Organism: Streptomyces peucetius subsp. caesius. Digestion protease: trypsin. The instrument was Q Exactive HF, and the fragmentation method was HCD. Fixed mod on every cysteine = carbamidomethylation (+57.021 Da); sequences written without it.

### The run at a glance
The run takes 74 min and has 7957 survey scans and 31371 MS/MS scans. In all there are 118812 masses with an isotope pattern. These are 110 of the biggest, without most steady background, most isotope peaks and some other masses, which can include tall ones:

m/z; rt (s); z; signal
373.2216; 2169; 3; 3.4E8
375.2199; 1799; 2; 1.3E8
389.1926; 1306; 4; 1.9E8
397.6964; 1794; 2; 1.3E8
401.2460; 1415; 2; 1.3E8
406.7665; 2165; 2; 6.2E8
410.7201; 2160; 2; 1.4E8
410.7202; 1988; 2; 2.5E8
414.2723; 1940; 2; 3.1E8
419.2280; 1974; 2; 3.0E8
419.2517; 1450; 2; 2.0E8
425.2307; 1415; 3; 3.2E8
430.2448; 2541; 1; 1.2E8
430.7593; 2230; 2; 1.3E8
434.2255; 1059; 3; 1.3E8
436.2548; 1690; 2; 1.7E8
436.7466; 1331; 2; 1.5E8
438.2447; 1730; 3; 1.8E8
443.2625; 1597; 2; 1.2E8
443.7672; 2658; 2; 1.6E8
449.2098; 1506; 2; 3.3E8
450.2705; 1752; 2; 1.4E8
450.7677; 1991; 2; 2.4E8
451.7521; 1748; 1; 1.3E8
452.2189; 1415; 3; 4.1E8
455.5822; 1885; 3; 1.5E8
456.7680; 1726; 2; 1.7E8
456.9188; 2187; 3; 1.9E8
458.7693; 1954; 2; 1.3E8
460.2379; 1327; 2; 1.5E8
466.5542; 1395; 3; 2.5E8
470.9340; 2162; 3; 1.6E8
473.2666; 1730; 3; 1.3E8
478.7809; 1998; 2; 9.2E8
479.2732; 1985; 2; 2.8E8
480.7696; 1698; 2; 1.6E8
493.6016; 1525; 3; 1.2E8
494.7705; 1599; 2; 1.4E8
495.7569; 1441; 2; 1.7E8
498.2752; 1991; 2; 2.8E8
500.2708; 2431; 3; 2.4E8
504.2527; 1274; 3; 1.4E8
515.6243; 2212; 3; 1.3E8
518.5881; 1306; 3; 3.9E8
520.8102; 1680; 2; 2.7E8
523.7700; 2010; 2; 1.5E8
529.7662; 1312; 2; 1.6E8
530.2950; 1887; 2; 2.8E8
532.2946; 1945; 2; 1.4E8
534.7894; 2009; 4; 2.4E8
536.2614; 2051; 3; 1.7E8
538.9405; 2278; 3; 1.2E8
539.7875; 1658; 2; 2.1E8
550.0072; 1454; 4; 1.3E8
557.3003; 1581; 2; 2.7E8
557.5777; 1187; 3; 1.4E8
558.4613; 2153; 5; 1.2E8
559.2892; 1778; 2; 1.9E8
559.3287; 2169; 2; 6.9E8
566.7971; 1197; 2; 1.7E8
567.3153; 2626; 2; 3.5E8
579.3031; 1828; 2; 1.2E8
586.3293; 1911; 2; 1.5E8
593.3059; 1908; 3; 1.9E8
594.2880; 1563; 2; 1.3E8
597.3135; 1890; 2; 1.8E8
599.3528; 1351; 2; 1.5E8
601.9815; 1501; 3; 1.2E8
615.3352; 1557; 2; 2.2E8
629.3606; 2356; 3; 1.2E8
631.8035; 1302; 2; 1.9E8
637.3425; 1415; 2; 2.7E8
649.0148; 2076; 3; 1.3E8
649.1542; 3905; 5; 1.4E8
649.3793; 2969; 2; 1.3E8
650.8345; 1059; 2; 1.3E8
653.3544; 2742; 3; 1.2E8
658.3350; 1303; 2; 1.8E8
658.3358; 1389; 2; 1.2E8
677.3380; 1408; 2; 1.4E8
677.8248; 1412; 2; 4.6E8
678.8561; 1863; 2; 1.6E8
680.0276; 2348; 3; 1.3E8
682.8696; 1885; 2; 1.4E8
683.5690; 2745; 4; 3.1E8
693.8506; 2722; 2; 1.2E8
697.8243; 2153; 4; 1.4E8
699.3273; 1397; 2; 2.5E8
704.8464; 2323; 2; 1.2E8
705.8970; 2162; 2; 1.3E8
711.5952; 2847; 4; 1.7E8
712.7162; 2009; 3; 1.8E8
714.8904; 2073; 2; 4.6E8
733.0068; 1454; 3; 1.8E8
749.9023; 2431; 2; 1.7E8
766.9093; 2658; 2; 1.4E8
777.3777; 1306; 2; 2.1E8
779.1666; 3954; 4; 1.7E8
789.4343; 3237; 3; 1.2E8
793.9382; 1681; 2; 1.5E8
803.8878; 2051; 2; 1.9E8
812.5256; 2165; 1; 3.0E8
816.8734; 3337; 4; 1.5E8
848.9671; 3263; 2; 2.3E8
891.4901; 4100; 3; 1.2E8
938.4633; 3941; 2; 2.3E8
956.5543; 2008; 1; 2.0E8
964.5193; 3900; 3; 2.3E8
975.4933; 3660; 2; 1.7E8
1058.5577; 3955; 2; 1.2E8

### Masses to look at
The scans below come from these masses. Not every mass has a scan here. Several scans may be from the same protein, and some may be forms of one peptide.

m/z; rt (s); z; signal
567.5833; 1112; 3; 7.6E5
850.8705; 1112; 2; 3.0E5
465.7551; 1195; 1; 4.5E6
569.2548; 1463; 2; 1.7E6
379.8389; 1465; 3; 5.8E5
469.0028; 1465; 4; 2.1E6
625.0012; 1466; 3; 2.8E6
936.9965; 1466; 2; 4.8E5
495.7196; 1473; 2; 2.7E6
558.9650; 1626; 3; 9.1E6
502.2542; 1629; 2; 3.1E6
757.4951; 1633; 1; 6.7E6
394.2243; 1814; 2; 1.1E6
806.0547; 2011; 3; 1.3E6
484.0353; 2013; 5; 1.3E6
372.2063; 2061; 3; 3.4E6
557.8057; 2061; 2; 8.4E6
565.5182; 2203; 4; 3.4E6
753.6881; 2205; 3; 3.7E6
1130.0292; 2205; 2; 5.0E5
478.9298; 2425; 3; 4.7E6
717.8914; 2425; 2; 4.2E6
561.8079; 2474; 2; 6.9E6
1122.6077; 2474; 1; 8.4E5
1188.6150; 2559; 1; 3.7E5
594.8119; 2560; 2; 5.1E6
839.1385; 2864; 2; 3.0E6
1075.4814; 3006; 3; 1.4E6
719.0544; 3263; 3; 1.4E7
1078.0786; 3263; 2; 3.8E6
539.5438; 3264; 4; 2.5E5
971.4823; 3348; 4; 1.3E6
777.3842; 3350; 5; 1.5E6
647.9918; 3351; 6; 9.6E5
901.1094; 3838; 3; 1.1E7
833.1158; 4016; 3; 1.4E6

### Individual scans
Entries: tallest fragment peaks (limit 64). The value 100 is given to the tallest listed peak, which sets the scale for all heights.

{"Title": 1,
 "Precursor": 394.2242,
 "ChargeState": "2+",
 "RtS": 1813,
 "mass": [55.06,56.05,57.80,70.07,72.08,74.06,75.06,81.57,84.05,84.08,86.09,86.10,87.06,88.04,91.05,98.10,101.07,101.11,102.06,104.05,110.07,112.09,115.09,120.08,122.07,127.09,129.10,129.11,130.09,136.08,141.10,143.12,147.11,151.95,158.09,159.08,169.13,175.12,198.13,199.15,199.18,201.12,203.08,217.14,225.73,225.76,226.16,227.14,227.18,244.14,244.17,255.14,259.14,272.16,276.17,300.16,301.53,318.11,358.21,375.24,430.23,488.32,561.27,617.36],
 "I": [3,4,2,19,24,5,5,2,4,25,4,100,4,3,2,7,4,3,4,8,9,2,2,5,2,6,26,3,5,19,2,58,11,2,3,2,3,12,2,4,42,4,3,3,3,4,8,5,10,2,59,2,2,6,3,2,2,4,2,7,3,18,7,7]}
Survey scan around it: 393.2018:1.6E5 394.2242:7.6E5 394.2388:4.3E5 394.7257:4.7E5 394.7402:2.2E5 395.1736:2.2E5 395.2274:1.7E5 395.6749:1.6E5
Proposed sequence: LLMADPK, near certain
Peak identities: 147.11 [y1+ +K], 244.17 [y2+ +P], 430.23 [y4+ +AD], 561.27 [y5+ +M], 227.18 [b2+ +LL], 129.10 [y1-H2O+], 130.09 [y1-NH3+], 226.16 [y2-H2O+], 227.14 [y2-NH3+], 199.18 [a2+], 203.08 [int MA], 318.11 [int MAD], 70.07 [imm(P)], 84.08 [imm(K-NH3)], 86.10 [imm(L/I)], 88.04 [imm(D)], 101.11 [imm(K)], 104.05 [imm(M)]

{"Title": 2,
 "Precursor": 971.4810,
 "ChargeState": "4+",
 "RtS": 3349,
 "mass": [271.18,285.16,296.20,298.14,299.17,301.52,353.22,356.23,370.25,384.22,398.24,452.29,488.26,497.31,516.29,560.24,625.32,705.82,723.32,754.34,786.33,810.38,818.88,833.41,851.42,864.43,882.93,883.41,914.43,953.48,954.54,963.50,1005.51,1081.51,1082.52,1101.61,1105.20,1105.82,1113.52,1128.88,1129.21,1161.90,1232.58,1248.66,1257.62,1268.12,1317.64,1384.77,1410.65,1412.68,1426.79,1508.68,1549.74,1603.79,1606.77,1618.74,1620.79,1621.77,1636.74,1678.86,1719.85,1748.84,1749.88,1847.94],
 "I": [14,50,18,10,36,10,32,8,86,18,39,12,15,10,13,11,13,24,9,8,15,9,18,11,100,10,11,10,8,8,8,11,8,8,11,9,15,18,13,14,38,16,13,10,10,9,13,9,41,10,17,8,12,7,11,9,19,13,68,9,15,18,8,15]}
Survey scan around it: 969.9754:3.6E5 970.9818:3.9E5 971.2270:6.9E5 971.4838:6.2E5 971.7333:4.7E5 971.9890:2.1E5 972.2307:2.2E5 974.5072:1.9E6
Proposed sequence: LGAGVVAANDEFFAERENLLKPEPAEFDPEHFGHK picked at isotope +2, likely
Peak identities: 488.26 [y4+], 625.32 [y5+ +H], 851.42 [y7+ +PE], 1113.52 [y9+ +FD], 1410.65 [y12+ +PAE], 705.82 [y12++], 1636.74 [y14+ +PE], 818.88 [y14++], 882.93 [y15++ +K], 1621.77 [y27++], 1081.51 [y27+++], 1105.20 [y28+++ +A], 1128.88 [y29+++ +A], 1161.90 [y30+++ +V], 299.17 [b4+], 398.24 [b5+ +V], 497.31 [b6+ +V], 833.41 [y7-H2O+], 1618.74 [y14-H2O+], 271.18 [a4+], 370.25 [a5+], 285.16 [int GAGV], 298.14 [int EPA], 560.24 [int PAEFD], 1129.21 [y29+++ isotope]

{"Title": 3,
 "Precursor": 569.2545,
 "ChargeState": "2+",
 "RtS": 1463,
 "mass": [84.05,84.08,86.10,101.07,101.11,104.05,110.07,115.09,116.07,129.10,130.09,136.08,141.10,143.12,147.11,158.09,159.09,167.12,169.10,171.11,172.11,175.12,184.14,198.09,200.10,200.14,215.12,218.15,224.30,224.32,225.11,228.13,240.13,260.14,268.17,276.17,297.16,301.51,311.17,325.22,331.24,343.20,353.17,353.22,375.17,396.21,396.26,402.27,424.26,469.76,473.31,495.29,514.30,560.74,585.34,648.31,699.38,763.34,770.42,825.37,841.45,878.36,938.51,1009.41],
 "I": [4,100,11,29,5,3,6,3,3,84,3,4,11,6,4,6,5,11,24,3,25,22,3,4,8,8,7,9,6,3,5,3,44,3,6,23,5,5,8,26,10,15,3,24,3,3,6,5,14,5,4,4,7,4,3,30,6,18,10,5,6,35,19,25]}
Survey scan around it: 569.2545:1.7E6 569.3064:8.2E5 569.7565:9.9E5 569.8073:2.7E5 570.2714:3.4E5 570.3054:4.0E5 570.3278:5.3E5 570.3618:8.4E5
Proposed sequence: KMDDGWETR, near certain
Peak identities: 175.12 [y1+ +R], 276.17 [y2+ +T], 648.31 [y5+ +GWE], 763.34 [y6+ +D], 878.36 [y7+ +D], 1009.41 [y8+ +M], 260.14 [b2+ +KM], 375.17 [b3+ +D], 158.09 [y1-NH3+], 101.11 [a1+], 560.74 [p-NH3++], 84.05 [imm(E-H2O)], 84.08 [imm(K-NH3)], 104.05 [imm(M)], 159.09 [imm(W)]

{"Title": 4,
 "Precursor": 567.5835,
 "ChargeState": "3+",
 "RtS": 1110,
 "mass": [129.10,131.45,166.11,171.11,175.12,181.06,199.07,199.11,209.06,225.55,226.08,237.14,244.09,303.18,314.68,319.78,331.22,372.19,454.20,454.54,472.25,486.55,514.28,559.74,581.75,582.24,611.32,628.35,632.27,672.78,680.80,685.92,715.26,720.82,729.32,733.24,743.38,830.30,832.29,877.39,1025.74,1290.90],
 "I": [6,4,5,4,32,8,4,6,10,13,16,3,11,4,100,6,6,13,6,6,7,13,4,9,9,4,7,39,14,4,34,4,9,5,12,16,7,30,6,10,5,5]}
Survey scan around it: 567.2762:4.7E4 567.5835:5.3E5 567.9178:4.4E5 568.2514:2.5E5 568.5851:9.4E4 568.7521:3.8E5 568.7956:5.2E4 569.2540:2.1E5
Proposed sequence: ENPPTGSCDDPAERR, near certain
Peak identities: 175.12 [y1+ +R], 331.22 [y2+ +R], 166.11 [y2++], 628.35 [y5+ +PAE], 314.68 [y5++], 743.38 [y6+ +D], 372.19 [y6++], 581.75 [y10++], 632.27 [y11++ +T], 680.80 [y12++ +P], 729.32 [y13++ +P], 486.55 [y13+++], 244.09 [b2+ +EN], 514.28 [y4-NH3+], 611.32 [y5-NH3+], 720.82 [y13-NH3++], 226.08 [b2-H2O+], 171.11 [int PT-CO], 199.11 [int PT]

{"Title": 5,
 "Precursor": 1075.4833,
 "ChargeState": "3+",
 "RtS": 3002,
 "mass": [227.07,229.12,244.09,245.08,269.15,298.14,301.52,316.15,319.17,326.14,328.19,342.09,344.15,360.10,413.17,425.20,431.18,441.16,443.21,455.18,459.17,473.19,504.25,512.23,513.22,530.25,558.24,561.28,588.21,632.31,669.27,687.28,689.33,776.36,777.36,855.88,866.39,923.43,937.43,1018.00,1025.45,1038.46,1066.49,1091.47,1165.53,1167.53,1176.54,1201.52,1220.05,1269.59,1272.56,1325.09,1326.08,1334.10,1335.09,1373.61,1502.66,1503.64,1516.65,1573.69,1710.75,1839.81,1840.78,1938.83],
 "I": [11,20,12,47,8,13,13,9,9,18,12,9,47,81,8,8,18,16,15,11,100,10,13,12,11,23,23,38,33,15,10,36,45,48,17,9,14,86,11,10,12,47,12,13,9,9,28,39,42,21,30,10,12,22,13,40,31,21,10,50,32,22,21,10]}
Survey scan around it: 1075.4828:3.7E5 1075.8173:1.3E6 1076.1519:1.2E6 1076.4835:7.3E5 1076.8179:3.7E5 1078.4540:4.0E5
Proposed sequence: VDEDVEVSGIDQVEHAETAYDFSGAGGGAGSR, near certain
Peak identities: 319.17 [y3+ +GSR], 504.25 [y6+ +GGA], 561.28 [y7+ +G], 632.31 [y8+ +A], 689.33 [y9+ +G], 776.36 [y10+ +S], 923.43 [y11+ +F], 1038.46 [y12+ +D], 1201.52 [y13+ +Y], 1272.56 [y14+ +A], 1373.61 [y15+ +T], 1502.66 [y16+ +E], 1573.69 [y17+ +A], 1710.75 [y18+ +H], 855.88 [y18++], 1839.81 [y19+ +E], 1091.47 [y22++ +DQV], 1176.54 [y24++ +GI], 1220.05 [y25++ +S], 1269.59 [y26++ +V], 1334.10 [y27++ +E], 344.15 [b3+ +VDE], 459.17 [b4+ +D], 558.24 [b5+ +V], 687.28 [b6+ +E], 1025.45 [y21-NH3++], 1167.53 [y24-H2O++], 1325.09 [y27-H2O++], 326.14 [b3-H2O+], 441.16 [b4-H2O+], 669.27 [b6-H2O+], 1516.65 [b31-H2O++], 316.15 [a3+], 431.18 [a4+], 530.25 [a5+], 227.07 [int DE-H2O], 229.12 [int VE], 244.09 [int DQ], 245.08 [int DE], 328.19 [int VEV], 342.09 [int DED-H2O], 360.10 [int DED], 443.21 [int DVEV], 473.19 [int EDVE]

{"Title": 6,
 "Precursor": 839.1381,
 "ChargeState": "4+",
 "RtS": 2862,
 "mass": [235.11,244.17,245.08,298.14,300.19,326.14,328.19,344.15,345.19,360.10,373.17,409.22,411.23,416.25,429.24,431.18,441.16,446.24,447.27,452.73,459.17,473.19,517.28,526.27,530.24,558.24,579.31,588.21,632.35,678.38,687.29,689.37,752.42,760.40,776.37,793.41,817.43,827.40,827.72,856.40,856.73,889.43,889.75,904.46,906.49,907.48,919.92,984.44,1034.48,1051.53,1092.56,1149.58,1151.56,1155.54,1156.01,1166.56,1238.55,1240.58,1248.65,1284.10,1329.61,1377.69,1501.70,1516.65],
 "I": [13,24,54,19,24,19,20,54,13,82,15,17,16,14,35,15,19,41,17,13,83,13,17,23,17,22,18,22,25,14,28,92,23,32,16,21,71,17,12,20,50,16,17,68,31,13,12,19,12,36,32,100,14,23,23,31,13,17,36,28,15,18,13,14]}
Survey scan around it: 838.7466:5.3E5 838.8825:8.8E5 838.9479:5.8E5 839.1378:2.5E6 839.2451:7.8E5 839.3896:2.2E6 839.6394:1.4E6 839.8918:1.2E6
Proposed sequence: VDEDVEVSGIDQVEHAETAYDFSGAGGGAGSRK picked at isotope +1, near certain
Peak identities: 447.27 [y4+], 632.35 [y7+ +GGA], 689.37 [y8+ +G], 345.19 [y8++], 760.40 [y9+ +A], 817.43 [y10+ +G], 409.22 [y10++], 904.46 [y11+ +S], 452.73 [y11++], 1051.53 [y12+ +F], 526.27 [y12++], 1166.56 [y13+ +D], 1329.61 [y14+ +Y], 1501.70 [y16+ +TA], 919.92 [y19++ +HAE], 984.44 [y20++ +E], 1155.54 [y23++ +DQV], 1240.58 [y25++ +GI], 827.40 [y25+++], 1284.10 [y26++ +S], 856.40 [y26+++], 889.43 [y27+++ +V], 344.15 [b3+ +VDE], 459.17 [b4+ +D], 558.24 [b5+ +V], 687.29 [b6+ +E], 326.14 [b3-H2O+], 441.16 [b4-H2O+], 1516.65 [b31-H2O++], 431.18 [a4+], 530.24 [a5+], 235.11 [int AY], 245.08 [int DE], 328.19 [int VEV], 360.10 [int DED], 373.17 [int EVSG], 473.19 [int EDVE], 856.73 [y26+++ isotope]

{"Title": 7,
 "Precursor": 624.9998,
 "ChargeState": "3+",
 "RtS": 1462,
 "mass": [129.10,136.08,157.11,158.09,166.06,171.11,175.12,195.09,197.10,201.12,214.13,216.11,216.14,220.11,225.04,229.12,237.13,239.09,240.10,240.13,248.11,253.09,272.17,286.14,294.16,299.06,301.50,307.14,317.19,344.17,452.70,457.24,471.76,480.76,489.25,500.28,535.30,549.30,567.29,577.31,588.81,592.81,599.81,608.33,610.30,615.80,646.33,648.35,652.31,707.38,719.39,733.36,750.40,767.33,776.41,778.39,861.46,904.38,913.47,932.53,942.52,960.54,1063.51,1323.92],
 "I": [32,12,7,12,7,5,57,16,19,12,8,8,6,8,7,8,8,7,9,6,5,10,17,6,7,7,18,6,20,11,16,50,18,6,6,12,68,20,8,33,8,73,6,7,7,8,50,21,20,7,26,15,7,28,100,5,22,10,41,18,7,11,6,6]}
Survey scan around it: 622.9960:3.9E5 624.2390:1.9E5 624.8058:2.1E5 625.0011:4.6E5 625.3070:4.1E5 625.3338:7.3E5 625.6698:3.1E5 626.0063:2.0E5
Proposed sequence: GRFVADSKVHGAAPAAYR, near certain
Peak identities: 175.12 [y1+ +R], 577.31 [y5+], 648.35 [y6+ +A], 719.39 [y7+ +A], 776.41 [y8+ +G], 913.47 [y9+ +H], 457.24 [y9++], 214.13 [b2+ +GR], 646.33 [b6+], 733.36 [b7+ +S], 861.46 [b8+ +K], 960.54 [b9+ +V], 480.76 [b9++], 549.30 [b10++ +H], 157.11 [y1-H2O+], 158.09 [y1-NH3+], 197.10 [b2-NH3+], 344.17 [b3-NH3+], 942.52 [b9-H2O+], 471.76 [b9-H2O++], 932.53 [a9+], 171.11 [int VA], 195.09 [int HG], 216.14 [int SK], 237.13 [int VH], 240.13 [int AAP], 286.14 [int VAD], 294.16 [int VHG], 136.08 [imm(Y)]

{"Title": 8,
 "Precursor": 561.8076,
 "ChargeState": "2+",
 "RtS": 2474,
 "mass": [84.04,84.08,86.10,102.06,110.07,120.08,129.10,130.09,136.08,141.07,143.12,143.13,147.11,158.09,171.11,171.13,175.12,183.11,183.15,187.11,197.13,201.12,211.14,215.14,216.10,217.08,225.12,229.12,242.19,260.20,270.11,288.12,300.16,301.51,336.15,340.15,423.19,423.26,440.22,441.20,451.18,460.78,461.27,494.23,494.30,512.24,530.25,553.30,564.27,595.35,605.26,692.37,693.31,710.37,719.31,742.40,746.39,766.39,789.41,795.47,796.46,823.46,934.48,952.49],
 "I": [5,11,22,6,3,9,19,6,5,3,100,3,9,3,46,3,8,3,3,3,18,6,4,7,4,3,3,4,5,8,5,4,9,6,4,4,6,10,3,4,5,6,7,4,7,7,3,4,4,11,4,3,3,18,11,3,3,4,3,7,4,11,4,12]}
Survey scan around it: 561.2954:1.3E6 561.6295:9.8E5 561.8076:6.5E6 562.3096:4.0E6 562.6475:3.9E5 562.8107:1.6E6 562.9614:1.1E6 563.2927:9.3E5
Proposed sequence: AVEIDTAYLK, near certain
Peak identities: 147.11 [y1+ +K], 260.20 [y2+ +L], 423.26 [y3+ +Y], 494.30 [y4+ +A], 595.35 [y5+ +T], 710.37 [y6+ +D], 823.46 [y7+ +I], 952.49 [y8+ +E], 171.11 [b2+ +AV], 300.16 [b3+ +E], 129.10 [y1-H2O+], 130.09 [y1-NH3+], 242.19 [y2-H2O+], 692.37 [y6-H2O+], 934.48 [y8-H2O+], 143.12 [a2+], 553.30 [p-NH3++], 201.12 [int VE-CO], 217.08 [int DT], 229.12 [int VE], 270.11 [int DTA-H2O], 288.12 [int DTA], 336.15 [int TAY], 451.18 [int DTAY], 84.04 [imm(E-H2O)], 84.08 [imm(K-NH3)], 86.10 [imm(L/I)], 102.06 [imm(E)], 136.08 [imm(Y)]

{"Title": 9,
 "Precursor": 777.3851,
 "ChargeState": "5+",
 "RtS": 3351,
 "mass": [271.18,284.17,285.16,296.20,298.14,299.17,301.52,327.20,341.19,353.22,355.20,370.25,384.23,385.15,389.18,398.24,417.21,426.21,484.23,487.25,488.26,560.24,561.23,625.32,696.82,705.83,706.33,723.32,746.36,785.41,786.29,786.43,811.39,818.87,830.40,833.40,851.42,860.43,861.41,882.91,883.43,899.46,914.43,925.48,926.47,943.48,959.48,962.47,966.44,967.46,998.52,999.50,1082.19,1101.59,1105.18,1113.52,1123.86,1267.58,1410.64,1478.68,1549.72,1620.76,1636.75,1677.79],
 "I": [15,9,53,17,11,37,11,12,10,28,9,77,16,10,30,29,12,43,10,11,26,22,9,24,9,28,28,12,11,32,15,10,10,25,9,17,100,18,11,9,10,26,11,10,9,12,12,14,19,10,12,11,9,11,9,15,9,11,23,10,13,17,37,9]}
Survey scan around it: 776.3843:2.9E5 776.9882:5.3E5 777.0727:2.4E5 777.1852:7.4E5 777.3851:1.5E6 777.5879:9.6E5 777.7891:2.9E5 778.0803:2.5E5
Proposed sequence: LGAGVVAANDEFFAEREN[Deamidated]LLKPEPAEFDPEHFGHK picked at isotope +1, toss-up; LGAGVVAAN[Deamidated]DEFFAERENLLKPEPAEFDPEHFGHK picked at isotope +1, long shot; LGAGVVAANDEFFAERENLLKPEPAEFDPEHFGHK picked at isotope +2, long shot
The extra dalton could be deamidation or an isotope peak.
Peak identities for the first candidate: 284.17 [y2+ +HK], 341.19 [y3+ +G], 488.26 [y4+ +F], 625.32 [y5+ +H], 851.42 [y7+ +PE], 426.21 [y7++], 966.44 [y8+ +D], 1113.52 [y9+ +F], 1410.64 [y12+ +PAE], 705.83 [y12++], 1636.75 [y14+ +PE], 818.87 [y14++], 882.91 [y15++ +K], 962.47 [y24+++], 299.17 [b4+], 398.24 [b5+ +V], 833.40 [y7-H2O+], 417.21 [y7-H2O++], 696.82 [y12-H2O++], 1620.76 [b30-NH3++], 271.18 [a4+], 370.25 [a5+], 285.16 [int GAGV], 298.14 [int EPA], 327.20 [int AGVV], 355.20 [int KPE], 706.33 [y12++ isotope]

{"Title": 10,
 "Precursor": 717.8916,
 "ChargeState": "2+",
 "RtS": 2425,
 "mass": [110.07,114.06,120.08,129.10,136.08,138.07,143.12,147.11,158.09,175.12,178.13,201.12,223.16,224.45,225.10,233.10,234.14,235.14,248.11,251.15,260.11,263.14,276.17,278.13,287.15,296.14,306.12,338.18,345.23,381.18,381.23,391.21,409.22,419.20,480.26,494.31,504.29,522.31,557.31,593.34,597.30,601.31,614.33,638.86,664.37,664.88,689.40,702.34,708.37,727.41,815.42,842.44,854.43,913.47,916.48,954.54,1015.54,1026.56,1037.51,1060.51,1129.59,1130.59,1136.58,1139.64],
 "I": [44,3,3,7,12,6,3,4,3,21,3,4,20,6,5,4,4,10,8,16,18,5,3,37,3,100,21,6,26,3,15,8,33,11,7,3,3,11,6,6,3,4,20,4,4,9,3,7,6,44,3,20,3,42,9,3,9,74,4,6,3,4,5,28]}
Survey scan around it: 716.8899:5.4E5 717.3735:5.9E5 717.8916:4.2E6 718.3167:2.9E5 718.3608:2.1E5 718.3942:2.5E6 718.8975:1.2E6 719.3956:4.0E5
Proposed sequence: ASHILADLGPDAVR, near certain
Peak identities: 175.12 [y1+ +R], 345.23 [y3+ +AV], 557.31 [y5+ +PD], 614.33 [y6+ +G], 727.41 [y7+ +L], 842.44 [y8+ +D], 913.47 [y9+ +A], 1026.56 [y10+ +L], 1139.64 [y11+ +I], 638.86 [y12++ +H], 296.14 [b3+ +ASH], 409.22 [b4+ +I], 522.31 [b5+ +L], 593.34 [b6+ +A], 708.37 [b7+ +D], 158.09 [y1-NH3+], 597.30 [y6-NH3+], 278.13 [b3-H2O+], 391.21 [b4-H2O+], 381.23 [a4+], 494.31 [a5+], 223.16 [int HI-CO], 225.10 [int SH], 251.15 [int HI], 338.18 [int SHI], 110.07 [imm(H)]

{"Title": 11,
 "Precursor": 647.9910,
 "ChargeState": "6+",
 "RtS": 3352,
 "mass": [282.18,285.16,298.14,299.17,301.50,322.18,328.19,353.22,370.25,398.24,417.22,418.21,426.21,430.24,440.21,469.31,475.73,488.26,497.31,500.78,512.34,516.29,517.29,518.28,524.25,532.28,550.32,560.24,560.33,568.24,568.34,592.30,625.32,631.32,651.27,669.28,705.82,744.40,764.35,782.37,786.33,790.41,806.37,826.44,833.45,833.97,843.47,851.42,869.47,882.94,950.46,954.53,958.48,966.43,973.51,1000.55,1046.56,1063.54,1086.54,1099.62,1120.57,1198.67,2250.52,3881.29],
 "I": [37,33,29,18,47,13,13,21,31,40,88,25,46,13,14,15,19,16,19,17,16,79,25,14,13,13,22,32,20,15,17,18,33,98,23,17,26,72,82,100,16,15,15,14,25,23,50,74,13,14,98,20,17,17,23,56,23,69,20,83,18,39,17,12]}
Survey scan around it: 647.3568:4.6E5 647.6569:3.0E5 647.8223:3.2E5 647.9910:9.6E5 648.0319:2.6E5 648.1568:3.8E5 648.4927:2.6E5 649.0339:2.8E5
Proposed sequence: LGAGVVAANDEFFAERENLLKPEPAEFDPEHFGHK picked at isotope +2, very likely
Peak identities: 488.26 [y4+], 625.32 [y5+ +H], 851.42 [y7+ +PE], 426.21 [y7++], 966.43 [y8+ +D], 705.82 [y12++], 299.17 [b4+], 398.24 [b5+ +V], 497.31 [b6+ +V], 568.34 [b7+ +A], 370.25 [a5+], 469.31 [a6+]

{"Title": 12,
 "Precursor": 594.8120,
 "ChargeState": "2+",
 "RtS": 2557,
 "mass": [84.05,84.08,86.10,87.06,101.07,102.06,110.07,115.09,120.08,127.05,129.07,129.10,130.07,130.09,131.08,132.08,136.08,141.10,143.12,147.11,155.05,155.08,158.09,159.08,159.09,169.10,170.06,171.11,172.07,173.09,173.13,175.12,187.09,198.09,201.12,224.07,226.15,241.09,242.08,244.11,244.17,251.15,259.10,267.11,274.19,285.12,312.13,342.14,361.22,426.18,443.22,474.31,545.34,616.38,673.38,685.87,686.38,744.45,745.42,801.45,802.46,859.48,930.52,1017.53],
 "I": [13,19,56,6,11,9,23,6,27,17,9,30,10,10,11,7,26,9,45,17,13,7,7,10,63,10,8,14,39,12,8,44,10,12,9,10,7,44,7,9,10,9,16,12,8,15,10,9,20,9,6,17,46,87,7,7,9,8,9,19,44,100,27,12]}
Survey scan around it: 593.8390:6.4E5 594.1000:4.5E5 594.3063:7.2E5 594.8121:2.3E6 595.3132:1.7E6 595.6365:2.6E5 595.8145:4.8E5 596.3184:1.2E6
Proposed sequence: GNSAGWAALSVR, near certain
Peak identities: 175.12 [y1+ +R], 274.19 [y2+ +V], 361.22 [y3+ +S], 474.31 [y4+ +L], 545.34 [y5+ +A], 616.38 [y6+ +A], 802.46 [y7+ +W], 859.48 [y8+ +G], 930.52 [y9+ +A], 172.07 [b2+ +GN], 259.10 [b3+ +S], 158.09 [y1-NH3+], 155.05 [b2-NH3+], 241.09 [b3-H2O+], 242.08 [b3-NH3+], 312.13 [b4-H2O+], 101.07 [int AG-CO], 129.07 [int AG], 131.08 [int SA-CO], 159.08 [int SA], 173.13 [int LS-CO], 201.12 [int LS], 86.10 [imm(L/I)], 87.06 [imm(N)], 159.09 [imm(W)]

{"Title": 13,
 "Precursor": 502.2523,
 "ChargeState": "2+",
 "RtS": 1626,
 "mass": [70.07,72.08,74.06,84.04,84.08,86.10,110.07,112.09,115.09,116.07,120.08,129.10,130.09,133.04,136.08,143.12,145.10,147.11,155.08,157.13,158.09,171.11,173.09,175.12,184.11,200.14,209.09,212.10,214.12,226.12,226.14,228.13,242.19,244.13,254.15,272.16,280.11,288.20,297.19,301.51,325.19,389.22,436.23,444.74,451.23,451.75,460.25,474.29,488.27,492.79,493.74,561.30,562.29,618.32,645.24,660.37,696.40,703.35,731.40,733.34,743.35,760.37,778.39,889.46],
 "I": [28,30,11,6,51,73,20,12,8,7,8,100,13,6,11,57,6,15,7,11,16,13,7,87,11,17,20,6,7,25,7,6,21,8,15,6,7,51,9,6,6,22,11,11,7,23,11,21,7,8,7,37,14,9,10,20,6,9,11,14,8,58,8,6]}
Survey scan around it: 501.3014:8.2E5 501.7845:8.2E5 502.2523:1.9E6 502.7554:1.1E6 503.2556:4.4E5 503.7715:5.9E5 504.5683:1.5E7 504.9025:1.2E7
Proposed sequence: DKGNDWIR, near certain
Peak identities: 175.12 [y1+ +R], 288.20 [y2+ +I], 474.29 [y3+ +W], 703.35 [y5+ +ND], 760.37 [y6+ +G], 444.74 [y7++ +K], 244.13 [b2+ +DK], 158.09 [y1-NH3+], 743.35 [y6-NH3+], 436.23 [y7-NH3++], 226.12 [b2-H2O+], 493.74 [p-NH3++], 84.08 [imm(K-NH3)], 86.10 [imm(L/I)], 112.09 [imm(R-NH3)]
Probably mixed in: LGTAVTAVDR (2+, m/z 501.78): 171.11 [b2+], 272.16 [b3+], 460.25 [y4+], 561.30 [y5+], 660.37 [y6+], 731.40 [y7+]

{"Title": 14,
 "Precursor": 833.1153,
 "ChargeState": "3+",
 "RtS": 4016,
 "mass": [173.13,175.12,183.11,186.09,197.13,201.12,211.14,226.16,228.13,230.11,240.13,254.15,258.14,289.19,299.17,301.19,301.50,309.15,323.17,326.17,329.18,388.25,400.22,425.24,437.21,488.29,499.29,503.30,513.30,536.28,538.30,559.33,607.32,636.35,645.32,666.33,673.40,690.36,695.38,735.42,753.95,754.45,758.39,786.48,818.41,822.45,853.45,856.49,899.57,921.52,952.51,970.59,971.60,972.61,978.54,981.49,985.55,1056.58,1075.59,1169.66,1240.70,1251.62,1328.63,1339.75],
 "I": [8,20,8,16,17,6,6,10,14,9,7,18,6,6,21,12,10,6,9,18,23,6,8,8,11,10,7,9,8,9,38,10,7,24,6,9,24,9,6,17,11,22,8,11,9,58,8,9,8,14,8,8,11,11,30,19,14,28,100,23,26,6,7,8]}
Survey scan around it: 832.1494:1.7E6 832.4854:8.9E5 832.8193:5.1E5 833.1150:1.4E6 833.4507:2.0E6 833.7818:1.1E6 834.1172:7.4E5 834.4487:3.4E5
Proposed sequence: AGVFLAM[Oxidation]QYPVEVPGVSVSNFLR picked at isotope +1, very likely
Peak identities: 175.12 [y1+ +R], 636.35 [y5+], 735.42 [y6+ +V], 822.45 [y7+ +S], 921.52 [y8+ +V], 978.54 [y9+ +G], 1075.59 [y10+ +P], 538.30 [y10++], 228.13 [b3+ +AGV], 488.29 [b5+ +FL], 559.33 [b6+ +A], 254.15 [int VPG], 326.17 [int PVE], 425.24 [int PVEV]

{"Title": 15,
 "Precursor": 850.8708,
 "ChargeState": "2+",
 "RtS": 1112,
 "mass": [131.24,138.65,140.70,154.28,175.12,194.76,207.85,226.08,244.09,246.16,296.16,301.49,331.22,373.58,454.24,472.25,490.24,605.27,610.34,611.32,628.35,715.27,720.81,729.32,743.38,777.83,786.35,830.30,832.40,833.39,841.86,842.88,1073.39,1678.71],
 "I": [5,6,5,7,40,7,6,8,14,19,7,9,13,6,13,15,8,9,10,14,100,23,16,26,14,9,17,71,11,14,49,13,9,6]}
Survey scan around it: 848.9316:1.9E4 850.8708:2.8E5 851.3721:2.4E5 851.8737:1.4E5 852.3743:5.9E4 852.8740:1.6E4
The same neutral mass as scan 4, at another charge and at about the same time. Shared peaks include that scan's b2+, y1+, y2+, y5+, y6+ and y13++.
Proposed sequence: ENPPTGSCDDPAERR, very likely
Peak identities: 175.12 [y1+ +R], 331.22 [y2+ +R], 628.35 [y5+ +PAE], 743.38 [y6+ +D], 729.32 [y13++], 786.35 [y14++ +N], 244.09 [b2+ +EN], 1073.39 [b10+], 611.32 [y5-NH3+], 720.81 [y13-NH3++], 777.83 [y14-NH3++], 226.08 [b2-H2O+], 841.86 [p-H2O++], 296.16 [int PPT], 454.24 [int PAER]

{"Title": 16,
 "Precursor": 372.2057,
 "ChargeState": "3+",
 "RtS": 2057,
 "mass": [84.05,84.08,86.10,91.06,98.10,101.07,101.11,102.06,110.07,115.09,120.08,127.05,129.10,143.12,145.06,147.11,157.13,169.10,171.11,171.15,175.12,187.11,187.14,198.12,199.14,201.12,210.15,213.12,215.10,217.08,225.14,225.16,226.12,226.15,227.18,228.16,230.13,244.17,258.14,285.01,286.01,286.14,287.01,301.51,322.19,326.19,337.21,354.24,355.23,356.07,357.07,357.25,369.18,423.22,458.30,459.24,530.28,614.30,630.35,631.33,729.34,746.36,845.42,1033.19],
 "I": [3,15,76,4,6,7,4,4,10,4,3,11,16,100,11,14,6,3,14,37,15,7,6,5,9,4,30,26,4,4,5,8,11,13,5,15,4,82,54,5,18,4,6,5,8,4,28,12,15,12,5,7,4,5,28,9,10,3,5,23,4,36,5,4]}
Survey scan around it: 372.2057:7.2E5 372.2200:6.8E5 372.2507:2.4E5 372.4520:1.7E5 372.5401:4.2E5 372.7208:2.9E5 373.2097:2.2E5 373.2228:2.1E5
Proposed sequence: GIVVDTAHFR, near certain
Peak identities: 175.12 [y1+ +R], 322.19 [y2+ +F], 459.24 [y3+ +H], 230.13 [y3++], 530.28 [y4+ +A], 631.33 [y5+ +T], 746.36 [y6+ +D], 845.42 [y7+ +V], 423.22 [y7++], 171.11 [b2+ +GI], 614.30 [y5-NH3+], 729.34 [y6-NH3+], 143.12 [a2+], 86.10 [imm(L/I)], 110.07 [imm(H)], 120.08 [imm(F)]

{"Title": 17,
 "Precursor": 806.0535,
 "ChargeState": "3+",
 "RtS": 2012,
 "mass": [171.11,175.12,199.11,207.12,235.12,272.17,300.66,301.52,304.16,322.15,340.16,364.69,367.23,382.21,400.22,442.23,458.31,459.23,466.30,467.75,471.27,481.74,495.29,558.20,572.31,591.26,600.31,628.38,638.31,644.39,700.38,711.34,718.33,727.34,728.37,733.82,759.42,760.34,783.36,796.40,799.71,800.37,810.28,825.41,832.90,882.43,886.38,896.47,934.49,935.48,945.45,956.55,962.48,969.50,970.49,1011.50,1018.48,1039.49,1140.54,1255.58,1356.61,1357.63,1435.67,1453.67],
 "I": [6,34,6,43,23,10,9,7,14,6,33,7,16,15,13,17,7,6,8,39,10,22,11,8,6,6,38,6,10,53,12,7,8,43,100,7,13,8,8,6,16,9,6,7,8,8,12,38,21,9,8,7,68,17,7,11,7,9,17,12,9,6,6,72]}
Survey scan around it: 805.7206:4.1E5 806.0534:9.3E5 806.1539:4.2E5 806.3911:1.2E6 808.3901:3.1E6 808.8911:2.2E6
Proposed sequence: RGVSAEQPHPTDEDHDWALVR picked at isotope +1, near certain
Peak identities: 175.12 [y1+ +R], 458.31 [y4+ +ALV], 644.39 [y5+ +W], 759.42 [y6+ +D], 896.47 [y7+ +H], 1011.50 [y8+ +D], 1140.54 [y9+ +E], 1255.58 [y10+ +D], 1356.61 [y11+ +T], 1453.67 [y12+ +P], 727.34 [y12++], 471.27 [b5+], 600.31 [b6+ +E], 300.66 [b6++], 728.37 [b7+ +Q], 364.69 [b7++], 825.41 [b8+ +P], 962.48 [b9+ +H], 481.74 [b9++], 638.31 [b12++ +PTD], 760.34 [b14++ +ED], 886.38 [b16++ +HD], 1435.67 [y12-H2O+], 718.33 [y12-H2O++], 711.34 [b7-NH3+], 945.45 [b9-NH3+], 934.49 [a9+], 799.71 [p-H2O+++], 171.11 [int PT-CO], 199.11 [int PT], 207.12 [int PH-CO], 235.12 [int PH], 558.20 [int PTDED]

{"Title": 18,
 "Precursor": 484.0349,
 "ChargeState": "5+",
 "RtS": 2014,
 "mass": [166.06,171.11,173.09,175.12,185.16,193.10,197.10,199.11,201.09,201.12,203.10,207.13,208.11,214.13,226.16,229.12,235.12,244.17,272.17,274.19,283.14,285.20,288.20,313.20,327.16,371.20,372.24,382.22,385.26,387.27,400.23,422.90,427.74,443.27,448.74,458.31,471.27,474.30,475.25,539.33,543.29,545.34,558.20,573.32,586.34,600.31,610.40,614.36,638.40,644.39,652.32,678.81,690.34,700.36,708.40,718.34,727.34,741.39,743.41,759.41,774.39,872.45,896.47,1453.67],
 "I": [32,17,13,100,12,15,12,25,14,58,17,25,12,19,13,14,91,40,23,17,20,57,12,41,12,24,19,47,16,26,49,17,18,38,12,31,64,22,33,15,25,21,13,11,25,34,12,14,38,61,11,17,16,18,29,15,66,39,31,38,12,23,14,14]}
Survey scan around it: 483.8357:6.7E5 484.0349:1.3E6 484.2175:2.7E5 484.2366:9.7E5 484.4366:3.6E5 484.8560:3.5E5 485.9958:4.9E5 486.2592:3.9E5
Proposed sequence: RGVSAEQPHPTDEDHDWALVR picked at isotope +1, very likely
Peak identities: 175.12 [y1+ +R], 274.19 [y2+ +V], 387.27 [y3+ +L], 458.31 [y4+ +A], 644.39 [y5+ +W], 759.41 [y6+ +D], 896.47 [y7+ +H], 448.74 [y7++], 678.81 [y11++], 1453.67 [y12+ +P], 727.34 [y12++], 214.13 [b2+ +RG], 313.20 [b3+ +V], 400.23 [b4+ +S], 471.27 [b5+ +A], 600.31 [b6+ +E], 718.34 [y12-H2O++], 197.10 [b2-NH3+], 382.22 [b4-H2O+], 285.20 [a3+], 372.24 [a4+], 443.27 [a5+], 171.11 [int PT-CO], 173.09 [int AE-CO], 199.11 [int PT], 201.09 [int AE], 207.13 [int PH-CO], 235.12 [int PH], 558.20 [int PTDED]

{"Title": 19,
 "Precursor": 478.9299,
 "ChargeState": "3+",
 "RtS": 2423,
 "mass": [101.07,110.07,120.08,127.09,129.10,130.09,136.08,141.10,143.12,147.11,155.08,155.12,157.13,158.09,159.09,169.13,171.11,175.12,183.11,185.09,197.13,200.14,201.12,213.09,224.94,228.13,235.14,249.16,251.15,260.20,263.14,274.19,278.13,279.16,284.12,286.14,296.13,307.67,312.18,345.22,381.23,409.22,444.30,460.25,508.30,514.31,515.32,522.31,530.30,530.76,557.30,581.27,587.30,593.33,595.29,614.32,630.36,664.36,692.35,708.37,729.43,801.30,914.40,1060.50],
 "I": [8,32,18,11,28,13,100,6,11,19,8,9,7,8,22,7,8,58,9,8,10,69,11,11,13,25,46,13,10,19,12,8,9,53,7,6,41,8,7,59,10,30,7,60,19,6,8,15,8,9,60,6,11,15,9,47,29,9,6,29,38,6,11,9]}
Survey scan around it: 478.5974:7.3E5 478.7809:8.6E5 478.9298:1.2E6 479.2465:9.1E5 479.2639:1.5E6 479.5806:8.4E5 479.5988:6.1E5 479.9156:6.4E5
The same neutral mass as scan 10, in a different charge state and at about the same time. Shared peaks include scan 10's b4+, b5+, b6+, b7+, y1+, y3+, y5+ and y6+.
Proposed sequence: ASHILADLGPDAVR, near certain
Peak identities: 175.12 [y1+ +R], 274.19 [y2+ +V], 345.22 [y3+ +A], 460.25 [y4+ +D], 557.30 [y5+ +P], 279.16 [y5++], 614.32 [y6+ +G], 307.67 [y6++], 296.13 [b3+ +ASH], 409.22 [b4+ +I], 522.31 [b5+ +L], 593.33 [b6+ +A], 708.37 [b7+ +D], 158.09 [y1-NH3+], 278.13 [b3-H2O+], 381.23 [a4+], 127.09 [int GP-CO], 143.12 [int LG-CO], 155.08 [int GP], 171.11 [int LG], 185.09 [int PD-CO], 213.09 [int PD], 251.15 [int HI], 284.12 [int PDA], 286.14 [int DLG], 110.07 [imm(H)]

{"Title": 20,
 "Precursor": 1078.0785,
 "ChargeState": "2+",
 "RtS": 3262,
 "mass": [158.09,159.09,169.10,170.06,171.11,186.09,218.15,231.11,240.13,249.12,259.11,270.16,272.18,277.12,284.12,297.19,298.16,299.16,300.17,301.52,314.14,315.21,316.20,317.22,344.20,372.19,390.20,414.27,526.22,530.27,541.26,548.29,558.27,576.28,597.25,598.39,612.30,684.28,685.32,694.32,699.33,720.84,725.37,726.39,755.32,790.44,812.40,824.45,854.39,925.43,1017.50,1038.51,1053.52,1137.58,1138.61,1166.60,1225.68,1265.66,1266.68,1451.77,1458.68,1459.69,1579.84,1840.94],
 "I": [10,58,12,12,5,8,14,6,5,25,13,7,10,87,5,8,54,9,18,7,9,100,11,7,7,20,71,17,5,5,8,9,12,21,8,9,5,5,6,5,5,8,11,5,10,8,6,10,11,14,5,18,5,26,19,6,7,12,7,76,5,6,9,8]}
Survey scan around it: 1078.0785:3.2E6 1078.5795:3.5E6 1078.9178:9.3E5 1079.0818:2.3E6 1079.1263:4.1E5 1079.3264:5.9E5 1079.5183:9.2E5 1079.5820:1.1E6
Proposed sequence: EFLWKPESPDASAVALVPAK, near certain
Peak identities: 218.15 [y2+ +AK], 414.27 [y4+ +VP], 598.39 [y6+ +AL], 1225.68 [y13+], 1451.77 [y15+ +PE], 726.39 [y15++], 790.44 [y16++ +K], 277.12 [b2+ +EF], 390.20 [b3+ +L], 576.28 [b4+ +W], 1017.50 [b8+], 694.32 [b12++], 1458.68 [b13+ +A], 1840.94 [b17+], 297.19 [y3-H2O+], 259.11 [b2-H2O+], 372.19 [b3-H2O+], 558.27 [b4-H2O+], 720.84 [b13-H2O++], 249.12 [a2+], 548.29 [a4+], 169.10 [int PA], 171.11 [int AV], 272.18 [int LW-CO], 284.12 [int PDA], 300.17 [int LW], 314.14 [int PES], 526.22 [int PESPD], 541.26 [int PDASAV], 597.25 [int PESPDA], 159.09 [imm(W)], 1459.69 [b13+ isotope]

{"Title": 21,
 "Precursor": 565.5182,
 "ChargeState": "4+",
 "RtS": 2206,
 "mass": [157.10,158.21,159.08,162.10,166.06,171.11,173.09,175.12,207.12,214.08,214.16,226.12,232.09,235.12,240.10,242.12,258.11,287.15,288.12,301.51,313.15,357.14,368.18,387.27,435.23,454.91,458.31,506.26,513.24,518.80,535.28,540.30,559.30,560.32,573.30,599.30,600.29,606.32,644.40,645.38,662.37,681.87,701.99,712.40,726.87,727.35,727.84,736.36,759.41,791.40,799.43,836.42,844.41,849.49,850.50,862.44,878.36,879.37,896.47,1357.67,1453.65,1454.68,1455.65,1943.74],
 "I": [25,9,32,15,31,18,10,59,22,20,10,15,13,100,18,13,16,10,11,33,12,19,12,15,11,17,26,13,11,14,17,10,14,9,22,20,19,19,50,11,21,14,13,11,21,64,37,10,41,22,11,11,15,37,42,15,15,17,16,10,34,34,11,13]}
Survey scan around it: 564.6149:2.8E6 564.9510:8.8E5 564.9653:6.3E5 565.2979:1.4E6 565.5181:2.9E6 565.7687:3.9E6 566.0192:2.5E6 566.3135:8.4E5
Proposed sequence: GVSAEQPHPTDEDHDWALVR, near certain
Peak identities: 175.12 [y1+ +R], 387.27 [y3+ +LV], 458.31 [y4+ +A], 644.40 [y5+ +W], 759.41 [y6+ +D], 896.47 [y7+ +H], 506.26 [y8++ +D], 1453.65 [y12+], 727.35 [y12++], 844.41 [y14++ +PH], 157.10 [b2+ +GV], 226.12 [b3-H2O+], 288.12 [int SAE]

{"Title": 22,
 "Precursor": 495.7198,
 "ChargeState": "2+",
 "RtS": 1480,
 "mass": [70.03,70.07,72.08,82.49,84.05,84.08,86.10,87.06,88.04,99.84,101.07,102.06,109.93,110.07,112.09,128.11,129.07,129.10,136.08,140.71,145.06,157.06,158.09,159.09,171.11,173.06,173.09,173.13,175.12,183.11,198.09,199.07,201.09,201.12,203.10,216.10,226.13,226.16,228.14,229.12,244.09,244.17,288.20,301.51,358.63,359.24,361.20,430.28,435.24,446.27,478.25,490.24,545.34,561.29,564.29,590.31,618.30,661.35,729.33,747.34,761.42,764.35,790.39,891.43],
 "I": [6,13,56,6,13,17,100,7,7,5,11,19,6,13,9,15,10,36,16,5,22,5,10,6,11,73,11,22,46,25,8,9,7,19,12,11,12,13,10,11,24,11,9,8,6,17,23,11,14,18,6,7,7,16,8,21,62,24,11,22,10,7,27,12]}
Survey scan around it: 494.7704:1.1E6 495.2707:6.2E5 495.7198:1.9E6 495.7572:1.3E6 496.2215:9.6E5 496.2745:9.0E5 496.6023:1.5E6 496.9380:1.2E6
Proposed sequence: DGAEGAEWR, near certain
Peak identities: 175.12 [y1+ +R], 361.20 [y2+ +W], 490.24 [y3+ +E], 618.30 [y5+ +GA], 747.34 [y6+ +E], 173.06 [b2+ +DG], 244.09 [b3+ +A], 158.09 [y1-NH3+], 729.33 [y6-H2O+], 88.04 [a1+], 145.06 [a2+], 216.10 [a3+], 84.05 [imm(E-H2O)], 102.06 [imm(E)], 112.09 [imm(R-NH3)], 159.09 [imm(W)]
Probably mixed in: VTEACAALR (2+, m/z 495.76): 201.12 [b2+], 288.20 [y2+], 359.24 [y3+], 430.28 [y4+], 590.31 [y5+], 661.35 [y6+], 790.39 [y7+], 891.43 [y8+]

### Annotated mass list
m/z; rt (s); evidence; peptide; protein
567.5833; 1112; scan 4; ENPPTGSCDDPAERR; -
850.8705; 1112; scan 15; ENPPTGSCDDPAERR; -
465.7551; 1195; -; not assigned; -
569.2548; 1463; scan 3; KMDDGWETR; alc
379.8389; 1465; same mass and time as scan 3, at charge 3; KMDDGWETR; alc
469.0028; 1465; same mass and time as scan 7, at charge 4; GRFVADSKVHGAAPAAYR; -
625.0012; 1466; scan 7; GRFVADSKVHGAAPAAYR; -
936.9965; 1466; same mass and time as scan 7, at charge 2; GRFVADSKVHGAAPAAYR; -
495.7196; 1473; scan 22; DGAEGAEWR; alc
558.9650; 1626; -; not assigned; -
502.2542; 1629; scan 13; DKGNDWIR; alc
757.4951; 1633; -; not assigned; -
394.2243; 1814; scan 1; LLMADPK; -
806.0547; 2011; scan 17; RGVSAEQPHPTDEDHDWALVR picked at isotope +1; alc
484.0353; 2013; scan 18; RGVSAEQPHPTDEDHDWALVR picked at isotope +1; alc
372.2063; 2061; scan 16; GIVVDTAHFR; alc
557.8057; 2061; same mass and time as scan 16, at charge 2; GIVVDTAHFR; alc
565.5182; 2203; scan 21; GVSAEQPHPTDEDHDWALVR; alc
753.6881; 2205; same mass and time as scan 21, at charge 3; GVSAEQPHPTDEDHDWALVR; alc
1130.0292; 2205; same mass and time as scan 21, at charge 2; GVSAEQPHPTDEDHDWALVR; alc
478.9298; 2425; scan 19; ASHILADLGPDAVR; -
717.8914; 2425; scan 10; ASHILADLGPDAVR; -
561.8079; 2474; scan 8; AVEIDTAYLK; alc
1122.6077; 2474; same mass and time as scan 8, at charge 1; AVEIDTAYLK; alc
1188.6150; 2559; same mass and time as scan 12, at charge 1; GNSAGWAALSVR; alc
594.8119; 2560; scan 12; GNSAGWAALSVR; alc
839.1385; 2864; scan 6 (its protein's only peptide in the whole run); VDEDVEVSGIDQVEHAETAYDFSGAGGGAGSRK picked at isotope +1; Ammonium transporter (A0ABY6IFH4) (rests on one peptide)
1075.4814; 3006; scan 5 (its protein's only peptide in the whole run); VDEDVEVSGIDQVEHAETAYDFSGAGGGAGSR; Ammonium transporter (A0ABY6IFH4) (rests on one peptide)
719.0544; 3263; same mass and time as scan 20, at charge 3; EFLWKPESPDASAVALVPAK; -
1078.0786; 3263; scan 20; EFLWKPESPDASAVALVPAK; -
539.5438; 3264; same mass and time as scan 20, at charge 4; EFLWKPESPDASAVALVPAK; -
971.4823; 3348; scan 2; LGAGVVAANDEFFAERENLLKPEPAEFDPEHFGHK picked at isotope +2 (uncertain); alc, if the peptide is right
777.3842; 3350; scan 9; LGAGVVAANDEFFAEREN[Deamidated]LLKPEPAEFDPEHFGHK picked at isotope +1 (uncertain); alc
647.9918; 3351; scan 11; LGAGVVAANDEFFAERENLLKPEPAEFDPEHFGHK picked at isotope +2; alc
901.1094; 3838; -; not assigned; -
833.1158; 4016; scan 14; AGVFLAM[Oxidation]QYPVEVPGVSVSNFLR picked at isotope +1; sufC

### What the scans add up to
- Scans 3, 8, 9, 11, 12, 13, 16, 17, 18, 21 and 22: 9 peptides of Probable allantoicase (alc, A0ABY6IEF8). These scans cover residues 46-80, 93-113, 122-131, 254-262, 266-273 and 284-314 of its 377 residues. Scan 2 may belong here too.
- Scans 5 and 6: 2 peptides of Ammonium transporter (OGH68_26500, A0ABY6IFH4). These scans cover residues 400-432 of its 452 residues.